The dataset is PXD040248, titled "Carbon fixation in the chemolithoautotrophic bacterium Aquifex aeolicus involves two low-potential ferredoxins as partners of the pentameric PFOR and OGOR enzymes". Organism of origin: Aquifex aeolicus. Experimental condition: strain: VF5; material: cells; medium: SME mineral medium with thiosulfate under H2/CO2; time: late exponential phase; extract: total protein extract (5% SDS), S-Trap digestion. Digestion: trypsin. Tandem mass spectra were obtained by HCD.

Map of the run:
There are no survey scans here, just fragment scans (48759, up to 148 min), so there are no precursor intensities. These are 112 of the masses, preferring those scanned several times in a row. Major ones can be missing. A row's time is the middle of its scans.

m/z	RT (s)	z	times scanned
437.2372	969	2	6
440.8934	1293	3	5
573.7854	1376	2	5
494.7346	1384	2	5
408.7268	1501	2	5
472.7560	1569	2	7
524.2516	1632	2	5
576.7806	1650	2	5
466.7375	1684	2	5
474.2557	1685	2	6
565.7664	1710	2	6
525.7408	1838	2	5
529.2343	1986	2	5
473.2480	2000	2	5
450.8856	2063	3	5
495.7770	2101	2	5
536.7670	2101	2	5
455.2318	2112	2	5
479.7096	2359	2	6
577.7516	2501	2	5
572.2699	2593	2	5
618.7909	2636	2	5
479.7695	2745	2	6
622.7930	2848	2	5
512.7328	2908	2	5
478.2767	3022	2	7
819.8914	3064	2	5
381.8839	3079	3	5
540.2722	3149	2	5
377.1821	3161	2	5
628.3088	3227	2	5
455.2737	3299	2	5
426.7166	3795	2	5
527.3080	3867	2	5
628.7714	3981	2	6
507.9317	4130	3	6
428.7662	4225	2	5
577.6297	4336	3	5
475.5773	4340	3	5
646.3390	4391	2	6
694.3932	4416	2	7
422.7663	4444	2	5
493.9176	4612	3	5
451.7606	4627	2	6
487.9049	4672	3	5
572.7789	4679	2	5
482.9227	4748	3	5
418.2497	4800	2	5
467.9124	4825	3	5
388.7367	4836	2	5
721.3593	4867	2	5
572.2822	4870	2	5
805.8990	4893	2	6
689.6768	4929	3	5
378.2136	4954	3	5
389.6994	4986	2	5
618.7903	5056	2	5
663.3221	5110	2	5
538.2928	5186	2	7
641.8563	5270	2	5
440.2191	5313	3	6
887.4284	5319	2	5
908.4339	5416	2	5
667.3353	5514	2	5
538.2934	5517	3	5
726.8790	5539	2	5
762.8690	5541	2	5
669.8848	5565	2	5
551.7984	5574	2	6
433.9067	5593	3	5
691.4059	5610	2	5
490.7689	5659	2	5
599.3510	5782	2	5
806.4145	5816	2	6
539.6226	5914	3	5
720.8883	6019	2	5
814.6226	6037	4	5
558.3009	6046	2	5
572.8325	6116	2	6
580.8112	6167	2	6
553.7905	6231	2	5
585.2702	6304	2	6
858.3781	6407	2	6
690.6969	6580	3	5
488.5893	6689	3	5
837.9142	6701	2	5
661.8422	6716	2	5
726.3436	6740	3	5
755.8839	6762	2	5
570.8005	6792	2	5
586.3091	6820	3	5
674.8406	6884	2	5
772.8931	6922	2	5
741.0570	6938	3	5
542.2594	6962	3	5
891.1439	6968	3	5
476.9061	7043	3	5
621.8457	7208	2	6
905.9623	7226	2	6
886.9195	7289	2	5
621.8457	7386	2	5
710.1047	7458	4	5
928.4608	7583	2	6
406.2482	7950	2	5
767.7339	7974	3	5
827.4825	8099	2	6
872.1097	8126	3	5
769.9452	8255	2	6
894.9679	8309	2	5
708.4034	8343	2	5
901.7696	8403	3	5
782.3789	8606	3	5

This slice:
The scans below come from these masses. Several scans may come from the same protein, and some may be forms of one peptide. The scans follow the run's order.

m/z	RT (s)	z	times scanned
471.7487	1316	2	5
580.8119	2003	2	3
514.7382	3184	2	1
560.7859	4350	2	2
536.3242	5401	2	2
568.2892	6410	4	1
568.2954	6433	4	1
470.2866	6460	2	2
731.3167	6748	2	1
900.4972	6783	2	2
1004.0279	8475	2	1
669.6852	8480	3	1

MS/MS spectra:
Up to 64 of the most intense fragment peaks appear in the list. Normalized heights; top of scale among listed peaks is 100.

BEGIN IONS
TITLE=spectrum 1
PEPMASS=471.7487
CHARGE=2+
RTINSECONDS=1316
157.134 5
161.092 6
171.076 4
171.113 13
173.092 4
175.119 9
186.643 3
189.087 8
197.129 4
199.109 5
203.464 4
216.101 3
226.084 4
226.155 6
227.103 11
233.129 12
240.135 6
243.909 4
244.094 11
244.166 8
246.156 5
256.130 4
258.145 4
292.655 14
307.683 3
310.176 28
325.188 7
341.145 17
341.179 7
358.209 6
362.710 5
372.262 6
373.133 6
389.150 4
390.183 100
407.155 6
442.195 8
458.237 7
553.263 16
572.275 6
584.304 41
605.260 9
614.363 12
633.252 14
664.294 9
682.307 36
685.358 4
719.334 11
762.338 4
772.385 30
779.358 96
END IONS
Match: GISTPENPK [0.99]
Protein: UDP-3-O-acylglucosamine N-acyltransferase (lpxD, O66817)
Annotated peaks: y(2)+ at 244.17, y(3)+ at 358.21, y(5)+ at 584.30, y(5)++ at 292.66, y(6)+ at 685.36, y(7)+ at 772.39, b(2)+ at 171.11, b(3)+ at 258.15, y(2)-H2O+ at 226.16, b(3)-H2O+ at 240.14, b(4)-H2O+ at 341.18, b(7)-NH3+ at 682.31, b(8)-NH3+ at 779.36, int ST-CO at 161.09, int ST-H2O at 171.08, int ST at 189.09, int TP at 199.11, int EN-H2O at 226.08, int PE at 227.10, int EN at 244.09, int PEN at 341.15, int TPEN at 442.20

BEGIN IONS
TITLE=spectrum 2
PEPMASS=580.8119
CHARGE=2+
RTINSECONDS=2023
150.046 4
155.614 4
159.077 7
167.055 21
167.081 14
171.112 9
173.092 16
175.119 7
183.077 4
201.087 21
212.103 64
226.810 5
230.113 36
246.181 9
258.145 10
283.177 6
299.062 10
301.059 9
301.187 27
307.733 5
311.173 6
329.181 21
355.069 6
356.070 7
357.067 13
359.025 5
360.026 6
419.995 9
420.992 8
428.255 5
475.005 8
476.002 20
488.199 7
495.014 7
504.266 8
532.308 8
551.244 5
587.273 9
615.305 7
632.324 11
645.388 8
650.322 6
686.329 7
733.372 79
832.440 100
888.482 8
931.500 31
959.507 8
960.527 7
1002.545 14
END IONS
Match: ASAVVTQEEVK [0.99]
Protein: UDP-3-O-acylglucosamine N-acyltransferase (lpxD, O66817)
Annotated peaks: y(2)+ at 246.18, y(4)+ at 504.27, y(5)+ at 632.32, y(6)+ at 733.37, y(7)+ at 832.44, y(8)+ at 931.50, y(9)+ at 1002.55, b(2)+ at 159.08, b(3)+ at 230.11, b(4)+ at 329.18, b(3)-H2O+ at 212.10, b(4)-H2O+ at 311.17, a(4)+ at 301.19, int AV at 171.11, int SAV at 258.15, int TQEE at 488.20

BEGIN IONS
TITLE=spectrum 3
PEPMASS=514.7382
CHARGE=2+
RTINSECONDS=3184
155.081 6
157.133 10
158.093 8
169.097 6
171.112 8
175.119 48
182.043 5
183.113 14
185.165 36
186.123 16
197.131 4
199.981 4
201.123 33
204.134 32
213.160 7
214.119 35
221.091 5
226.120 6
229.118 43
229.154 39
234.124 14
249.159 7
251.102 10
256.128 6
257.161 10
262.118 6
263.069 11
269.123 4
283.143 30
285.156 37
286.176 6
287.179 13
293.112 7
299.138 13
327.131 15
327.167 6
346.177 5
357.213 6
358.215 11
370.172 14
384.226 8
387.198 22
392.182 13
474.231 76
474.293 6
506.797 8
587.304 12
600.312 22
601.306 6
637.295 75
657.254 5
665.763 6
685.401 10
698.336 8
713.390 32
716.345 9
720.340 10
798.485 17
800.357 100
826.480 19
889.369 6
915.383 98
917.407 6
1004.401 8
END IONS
Match: IDYYSPDR [0.99]
Protein: Uncharacterized protein aq_1483 (aq_1483, O67459)
Annotated peaks: y(1)+ at 175.12, y(3)+ at 387.20, y(4)+ at 474.23, y(5)+ at 637.30, y(6)+ at 800.36, y(7)+ at 915.38, b(2)+ at 229.12, b(3)+ at 392.18, y(1)-NH3+ at 158.09, y(3)-NH3+ at 370.17, a(2)+ at 201.12, int YS at 251.10

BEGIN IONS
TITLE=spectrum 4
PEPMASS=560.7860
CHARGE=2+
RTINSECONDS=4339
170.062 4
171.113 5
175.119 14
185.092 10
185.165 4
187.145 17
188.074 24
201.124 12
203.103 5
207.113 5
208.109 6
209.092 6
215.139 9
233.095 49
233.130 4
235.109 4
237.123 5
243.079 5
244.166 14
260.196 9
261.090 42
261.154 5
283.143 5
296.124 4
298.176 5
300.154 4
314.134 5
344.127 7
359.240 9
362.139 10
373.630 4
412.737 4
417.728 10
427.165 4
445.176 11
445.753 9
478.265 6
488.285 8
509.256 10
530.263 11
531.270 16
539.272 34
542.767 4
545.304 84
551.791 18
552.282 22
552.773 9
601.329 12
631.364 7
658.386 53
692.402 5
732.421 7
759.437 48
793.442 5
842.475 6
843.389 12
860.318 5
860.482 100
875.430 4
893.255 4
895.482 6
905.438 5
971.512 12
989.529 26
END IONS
Match: METTLGEIAR [0.99]
Protein: UDP-3-O-acylglucosamine N-acyltransferase (lpxD, O66817)
Annotated peaks: y(1)+ at 175.12, y(3)+ at 359.24, y(4)+ at 488.29, y(5)+ at 545.30, y(6)+ at 658.39, y(7)+ at 759.44, y(8)+ at 860.48, y(9)+ at 989.53, b(2)+ at 261.09, b(3)+ at 362.14, y(8)-H2O+ at 842.48, y(9)-H2O+ at 971.51, b(2)-H2O+ at 243.08, b(3)-H2O+ at 344.13, b(4)-H2O+ at 445.18, a(2)+ at 233.10, int LG at 171.11, int TT-H2O at 185.09, int TL-CO at 187.15, int TT at 203.10, int TL at 215.14, int LGE at 300.15

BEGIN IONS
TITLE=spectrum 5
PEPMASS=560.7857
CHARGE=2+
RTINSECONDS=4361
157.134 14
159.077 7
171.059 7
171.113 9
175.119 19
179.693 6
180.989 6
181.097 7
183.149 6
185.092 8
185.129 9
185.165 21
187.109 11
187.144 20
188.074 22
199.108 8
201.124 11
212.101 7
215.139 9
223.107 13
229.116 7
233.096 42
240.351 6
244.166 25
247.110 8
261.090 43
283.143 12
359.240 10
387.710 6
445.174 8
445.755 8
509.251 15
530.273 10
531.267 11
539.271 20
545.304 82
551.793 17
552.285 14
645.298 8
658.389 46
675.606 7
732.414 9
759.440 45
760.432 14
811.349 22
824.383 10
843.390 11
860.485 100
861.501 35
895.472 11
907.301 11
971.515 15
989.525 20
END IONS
Same precursor as scan 4 and at about the same time. Shared peaks include scan 4's b(2)+, y(1)+, y(3)+, y(5)+, y(6)+, y(7)+, y(8)+ and y(9)+.
Match: METTLGEIAR [0.99]
Protein: UDP-3-O-acylglucosamine N-acyltransferase (lpxD, O66817)
Annotated peaks: y(1)+ at 175.12, y(3)+ at 359.24, y(5)+ at 545.30, y(6)+ at 658.39, y(7)+ at 759.44, y(8)+ at 860.49, y(9)+ at 989.53, b(2)+ at 261.09, y(9)-H2O+ at 971.52, b(4)-H2O+ at 445.17, a(2)+ at 233.10, int IA-CO at 157.13, int LG at 171.11, int IA at 185.13, int TL-CO at 187.14, int TL at 215.14

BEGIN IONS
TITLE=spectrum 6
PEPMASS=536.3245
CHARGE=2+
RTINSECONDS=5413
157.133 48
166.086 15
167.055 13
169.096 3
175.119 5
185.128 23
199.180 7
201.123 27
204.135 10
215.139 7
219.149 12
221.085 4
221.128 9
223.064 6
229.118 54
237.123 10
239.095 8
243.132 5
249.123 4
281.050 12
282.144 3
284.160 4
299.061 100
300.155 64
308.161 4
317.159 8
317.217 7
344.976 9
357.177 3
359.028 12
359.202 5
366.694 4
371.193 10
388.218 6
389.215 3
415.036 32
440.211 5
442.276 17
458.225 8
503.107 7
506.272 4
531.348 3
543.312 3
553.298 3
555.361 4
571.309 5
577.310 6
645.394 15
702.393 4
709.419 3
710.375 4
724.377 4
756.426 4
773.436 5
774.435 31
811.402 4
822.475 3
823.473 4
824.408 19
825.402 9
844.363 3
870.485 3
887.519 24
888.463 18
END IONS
Match: ALIENTLIGK [0.99]
Protein: UDP-3-O-acylglucosamine N-acyltransferase (lpxD, O66817)
Annotated peaks: y(2)+ at 204.14, y(3)+ at 317.22, y(5)+ at 531.35, y(6)+ at 645.39, y(7)+ at 774.44, y(8)+ at 887.52, b(2)+ at 185.13, y(7)-H2O+ at 756.43, y(8)-NH3+ at 870.49, a(2)+ at 157.13, int IEN at 357.18, int IENT at 458.23
Likely interfering peptide: AIDAM(ox)IPIGR [z=2] - y(1)+ at 175.12, b(3)+ at 300.16, b(4)+ at 371.19, y(4)+ at 442.28, y(5)+ at 555.36, y(6)+ at 702.39, y(7)+ at 773.44, y(8)+ at 888.46

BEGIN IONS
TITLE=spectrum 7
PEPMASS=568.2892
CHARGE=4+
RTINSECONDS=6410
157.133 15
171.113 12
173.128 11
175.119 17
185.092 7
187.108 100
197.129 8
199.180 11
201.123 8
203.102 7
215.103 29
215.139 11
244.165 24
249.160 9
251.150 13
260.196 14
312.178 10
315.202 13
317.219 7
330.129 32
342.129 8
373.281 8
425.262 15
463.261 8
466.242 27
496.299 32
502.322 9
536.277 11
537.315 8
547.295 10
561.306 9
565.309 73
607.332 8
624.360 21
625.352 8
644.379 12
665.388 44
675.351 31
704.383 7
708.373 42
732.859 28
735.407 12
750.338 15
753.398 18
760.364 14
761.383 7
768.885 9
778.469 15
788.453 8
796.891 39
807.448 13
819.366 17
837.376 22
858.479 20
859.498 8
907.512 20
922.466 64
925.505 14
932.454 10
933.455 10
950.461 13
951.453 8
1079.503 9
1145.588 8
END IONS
Match: IHSGAVIGADGFGYHITQEGIK [0.90]
Protein: UDP-3-O-acylglucosamine N-acyltransferase (lpxD, O66817)
Annotated peaks: y(2)+ at 260.20, y(3)+ at 317.22, y(7)+ at 788.45, y(8)+ at 925.51, y(8)++ at 463.26, y(10)+ at 1145.59, y(12)++ at 675.35, y(13)++ at 732.86, y(15)++ at 796.89, b(2)+ at 251.15, b(5)+ at 466.24, b(6)+ at 565.31, b(8)+ at 735.41, y(8)-H2O+ at 907.51, y(9)-NH3++ at 536.28, b(6)-H2O+ at 547.30, a(6)+ at 537.32

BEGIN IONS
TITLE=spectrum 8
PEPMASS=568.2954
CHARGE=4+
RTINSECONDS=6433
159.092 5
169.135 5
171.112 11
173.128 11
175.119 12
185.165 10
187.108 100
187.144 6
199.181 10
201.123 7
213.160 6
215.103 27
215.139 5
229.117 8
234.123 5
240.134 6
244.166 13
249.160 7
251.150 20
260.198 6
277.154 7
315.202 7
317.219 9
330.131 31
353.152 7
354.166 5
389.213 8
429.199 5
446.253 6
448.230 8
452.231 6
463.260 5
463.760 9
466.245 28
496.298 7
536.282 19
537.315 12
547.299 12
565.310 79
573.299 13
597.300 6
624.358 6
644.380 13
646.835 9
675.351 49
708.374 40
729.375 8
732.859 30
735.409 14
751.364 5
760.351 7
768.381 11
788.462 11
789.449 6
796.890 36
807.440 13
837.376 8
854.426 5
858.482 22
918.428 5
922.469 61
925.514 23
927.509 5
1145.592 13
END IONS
The same precursor as scan 7 and at about the same time. Shared peaks include that scan's y(3)+, y(7)+, y(8)+, y(8)++, y(10)+, y(12)++, y(13)++ and y(15)++.
Match: IHSGAVIGADGFGYHITQEGIK [0.99]
Protein: UDP-3-O-acylglucosamine N-acyltransferase (lpxD, O66817)
Annotated peaks: y(2)+ at 260.20, y(3)+ at 317.22, y(7)+ at 788.46, y(8)+ at 925.51, y(8)++ at 463.26, y(10)+ at 1145.59, y(10)++ at 573.30, y(11)++ at 646.84, y(12)++ at 675.35, y(13)++ at 732.86, y(14)++ at 768.38, y(15)++ at 796.89, b(2)+ at 251.15, b(5)+ at 466.25, b(6)+ at 565.31, b(8)+ at 735.41, y(9)-NH3++ at 536.28, b(5)-H2O+ at 448.23, b(6)-H2O+ at 547.30, b(10)-H2O++ at 452.23, a(6)+ at 537.32, int AV at 171.11, int VI-CO at 185.17, int IT-CO at 187.14, int VI at 213.16, int IT at 215.14
Likely interfering peptide: DVDVFM(ox)VAPK [z=2] - b(2)+ at 215.10, y(2)+ at 244.17, y(3)+ at 315.20, b(3)+ at 330.13, b(4)+ at 429.20, y(6)+ at 708.37, y(7)+ at 807.44, y(8)+ at 922.47

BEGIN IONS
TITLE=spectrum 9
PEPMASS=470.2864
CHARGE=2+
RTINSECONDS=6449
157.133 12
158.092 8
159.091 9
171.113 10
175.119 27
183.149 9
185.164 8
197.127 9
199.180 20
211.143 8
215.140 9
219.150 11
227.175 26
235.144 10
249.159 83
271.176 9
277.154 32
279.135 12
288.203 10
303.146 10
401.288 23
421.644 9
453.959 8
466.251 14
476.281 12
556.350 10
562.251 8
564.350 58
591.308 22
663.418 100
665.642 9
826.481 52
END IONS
Match: IYVYLLR [0.99]
Protein: UDP-3-O-acylglucosamine N-acyltransferase (lpxD, O66817)
Annotated peaks: y(1)+ at 175.12, y(2)+ at 288.20, y(3)+ at 401.29, y(4)+ at 564.35, y(5)+ at 663.42, y(6)+ at 826.48, b(2)+ at 277.15, y(1)-NH3+ at 158.09, y(2)-NH3+ at 271.18, a(2)+ at 249.16, int LL-CO at 199.18, int LL at 227.18

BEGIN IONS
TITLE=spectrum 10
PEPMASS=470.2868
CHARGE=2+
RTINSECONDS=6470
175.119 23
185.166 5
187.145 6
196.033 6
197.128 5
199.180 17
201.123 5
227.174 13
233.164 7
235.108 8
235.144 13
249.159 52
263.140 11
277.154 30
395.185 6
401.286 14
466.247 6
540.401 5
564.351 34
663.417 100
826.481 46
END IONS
The same precursor as scan 9 and at about the same time. The peaks in common include scan 9's b(2)+, y(1)+, y(3)+, y(4)+, y(5)+ and y(6)+.
Match: IYVYLLR [0.99]
Protein: UDP-3-O-acylglucosamine N-acyltransferase (lpxD, O66817)
Annotated peaks: y(1)+ at 175.12, y(3)+ at 401.29, y(4)+ at 564.35, y(5)+ at 663.42, y(6)+ at 826.48, b(2)+ at 277.15, a(2)+ at 249.16, int LL-CO at 199.18, int LL at 227.17, int YV-CO at 235.14, int YV at 263.14

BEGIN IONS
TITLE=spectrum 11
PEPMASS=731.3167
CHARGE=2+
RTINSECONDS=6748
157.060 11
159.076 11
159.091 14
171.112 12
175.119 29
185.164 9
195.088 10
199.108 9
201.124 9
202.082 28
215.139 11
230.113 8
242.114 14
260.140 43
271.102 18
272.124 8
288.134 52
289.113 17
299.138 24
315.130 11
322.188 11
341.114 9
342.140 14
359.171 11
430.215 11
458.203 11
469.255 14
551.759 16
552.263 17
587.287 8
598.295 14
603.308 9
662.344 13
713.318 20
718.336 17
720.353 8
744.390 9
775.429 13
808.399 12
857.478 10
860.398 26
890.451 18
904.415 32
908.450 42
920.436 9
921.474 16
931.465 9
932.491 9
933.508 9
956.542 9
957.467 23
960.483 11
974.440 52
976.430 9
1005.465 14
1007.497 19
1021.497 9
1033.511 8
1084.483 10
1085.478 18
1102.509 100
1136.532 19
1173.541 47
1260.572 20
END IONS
Match: SNSAQNFDEFFR [0.90]
Protein: Uncharacterized protein aq_aa20 (aq_aa20, O66411)
Annotated peaks: y(1)+ at 175.12, y(2)+ at 322.19, y(3)+ at 469.26, y(4)+ at 598.30, y(5)+ at 713.32, y(6)+ at 860.40, y(7)+ at 974.44, y(8)+ at 1102.51, y(8)++ at 551.76, y(9)+ at 1173.54, y(10)+ at 1260.57, b(2)+ at 202.08, b(3)+ at 289.11, y(8)-H2O+ at 1084.48, y(8)-NH3+ at 1085.48, b(3)-H2O+ at 271.10, b(4)-H2O+ at 342.14, int SA at 159.08, y(8)++ M+1 at 552.26

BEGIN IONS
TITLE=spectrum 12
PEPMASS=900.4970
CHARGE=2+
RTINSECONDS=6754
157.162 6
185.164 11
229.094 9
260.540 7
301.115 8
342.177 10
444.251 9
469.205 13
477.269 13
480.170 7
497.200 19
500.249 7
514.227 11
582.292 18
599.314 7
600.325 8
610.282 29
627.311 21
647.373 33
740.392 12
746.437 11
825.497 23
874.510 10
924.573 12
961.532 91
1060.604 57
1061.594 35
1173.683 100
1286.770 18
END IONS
Match: VGENNILVSQVGLSGSVK [0.90]
Protein: UDP-3-O-acylglucosamine N-acyltransferase (lpxD, O66817)
Annotated peaks: y(5)+ at 477.27, y(7)+ at 647.37, y(8)+ at 746.44, y(9)+ at 874.51, y(10)+ at 961.53, y(11)+ at 1060.60, y(12)+ at 1173.68, y(13)+ at 1286.77, b(5)+ at 514.23, b(6)+ at 627.31, b(7)+ at 740.39, b(5)-NH3+ at 497.20, b(6)-NH3+ at 610.28, a(6)+ at 599.31, int NN at 229.09, int GEN at 301.12, int NNI at 342.18

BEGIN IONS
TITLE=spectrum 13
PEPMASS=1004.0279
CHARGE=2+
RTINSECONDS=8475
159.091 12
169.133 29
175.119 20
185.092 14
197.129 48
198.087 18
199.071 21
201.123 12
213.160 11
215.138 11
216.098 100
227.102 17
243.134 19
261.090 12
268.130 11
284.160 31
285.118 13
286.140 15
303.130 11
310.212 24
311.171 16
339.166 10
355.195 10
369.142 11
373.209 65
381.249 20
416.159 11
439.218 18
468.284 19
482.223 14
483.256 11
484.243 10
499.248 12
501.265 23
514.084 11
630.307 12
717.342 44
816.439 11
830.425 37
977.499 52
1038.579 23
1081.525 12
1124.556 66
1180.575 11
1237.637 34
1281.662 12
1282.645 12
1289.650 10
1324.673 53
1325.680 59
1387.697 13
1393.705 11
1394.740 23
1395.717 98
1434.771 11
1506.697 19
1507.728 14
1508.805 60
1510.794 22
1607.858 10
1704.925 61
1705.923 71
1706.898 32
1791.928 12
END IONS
Match: NTSPVIASLFFLSEQPEK [0.99]
Protein: Uncharacterized protein aq_1483 (aq_1483, O67459)
Annotated peaks: y(3)+ at 373.21, y(4)+ at 501.27, y(5)+ at 630.31, y(6)+ at 717.34, y(7)+ at 830.43, y(8)+ at 977.50, y(9)+ at 1124.56, y(10)+ at 1237.64, y(11)+ at 1324.67, y(12)+ at 1395.72, y(13)+ at 1508.81, y(14)+ at 1607.86, y(15)+ at 1704.93, y(16)+ at 1791.93, b(2)+ at 216.10, b(3)+ at 303.13, b(5)+ at 499.25, y(3)-H2O+ at 355.20, y(4)-H2O+ at 483.26, y(4)-NH3+ at 484.24, b(2)-H2O+ at 198.09, b(2)-NH3+ at 199.07, b(3)-H2O+ at 285.12, b(5)-NH3+ at 482.22, int PV-CO at 169.13, int SP at 185.09, int PV at 197.13, int SL at 201.12, int VI at 213.16, int PE at 227.10, int TSP-H2O at 268.13, int SPV at 284.16, int TSP at 286.14, int PVI at 310.21, int PVIA at 381.25, int PVIAS at 468.28, y(11)+ M+1 at 1325.68, y(15)+ M+1 at 1705.92

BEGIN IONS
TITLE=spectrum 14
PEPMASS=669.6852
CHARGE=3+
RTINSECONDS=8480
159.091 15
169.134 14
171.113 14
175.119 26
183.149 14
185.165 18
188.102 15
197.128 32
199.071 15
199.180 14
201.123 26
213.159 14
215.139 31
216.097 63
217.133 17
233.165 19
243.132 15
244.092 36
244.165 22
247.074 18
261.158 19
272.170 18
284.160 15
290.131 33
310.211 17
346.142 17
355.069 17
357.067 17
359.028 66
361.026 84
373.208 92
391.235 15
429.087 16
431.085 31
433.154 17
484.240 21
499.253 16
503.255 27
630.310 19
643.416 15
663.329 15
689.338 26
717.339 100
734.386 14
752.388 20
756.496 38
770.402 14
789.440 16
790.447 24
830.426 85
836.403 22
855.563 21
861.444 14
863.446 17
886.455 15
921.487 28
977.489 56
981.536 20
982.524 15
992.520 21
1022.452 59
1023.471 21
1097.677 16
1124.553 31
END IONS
Same neutral mass as scan 13, at another charge and at about the same time. Shared peaks include that scan's b(2)+, b(5)+, y(3)+, y(5)+, y(6)+, y(7)+, y(8)+ and y(9)+.
Match: NTSPVIASLFFLSEQPEK [0.99]
Protein: Uncharacterized protein aq_1483 (aq_1483, O67459)
Annotated peaks: y(3)+ at 373.21, y(5)+ at 630.31, y(6)+ at 717.34, y(7)+ at 830.43, y(8)+ at 977.49, y(9)+ at 1124.55, b(2)+ at 216.10, b(5)+ at 499.25, b(8)+ at 770.40, y(4)-NH3+ at 484.24, b(2)-NH3+ at 199.07, b(8)-H2O+ at 752.39, a(2)+ at 188.10, int SPV at 284.16, int PVI at 310.21

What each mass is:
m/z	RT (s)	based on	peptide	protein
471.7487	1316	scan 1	GISTPENPK	lpxD
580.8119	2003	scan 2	ASAVVTQEEVK	lpxD
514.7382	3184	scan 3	IDYYSPDR	aq_1483
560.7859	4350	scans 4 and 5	METTLGEIAR	lpxD
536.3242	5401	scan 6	ALIENTLIGK	lpxD
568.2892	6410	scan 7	IHSGAVIGADGFGYHITQEGIK	lpxD
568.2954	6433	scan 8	IHSGAVIGADGFGYHITQEGIK	lpxD
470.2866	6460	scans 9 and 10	IYVYLLR	lpxD
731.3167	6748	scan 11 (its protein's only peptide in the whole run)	SNSAQNFDEFFR	aq_aa20 (rests on one peptide)
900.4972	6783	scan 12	VGENNILVSQVGLSGSVK	lpxD
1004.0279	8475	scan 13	NTSPVIASLFFLSEQPEK	aq_1483
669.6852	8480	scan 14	NTSPVIASLFFLSEQPEK	aq_1483

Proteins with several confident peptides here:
- Scans 1, 2, 4, 5, 6, 7, 8, 9, 10 and 12: 7 peptides of UDP-3-O-acylglucosamine N-acyltransferase (lpxD, O66817). These scans cover residues 1-10, 26-34, 54-64, 166-187, 212-221, 237-254 and 310-316 of its 326 residues.
- Scans 3, 13 and 14: 2 peptides of Uncharacterized protein aq_1483 (aq_1483, O67459). These scans cover residues 71-78 and 106-123 of its 208 residues.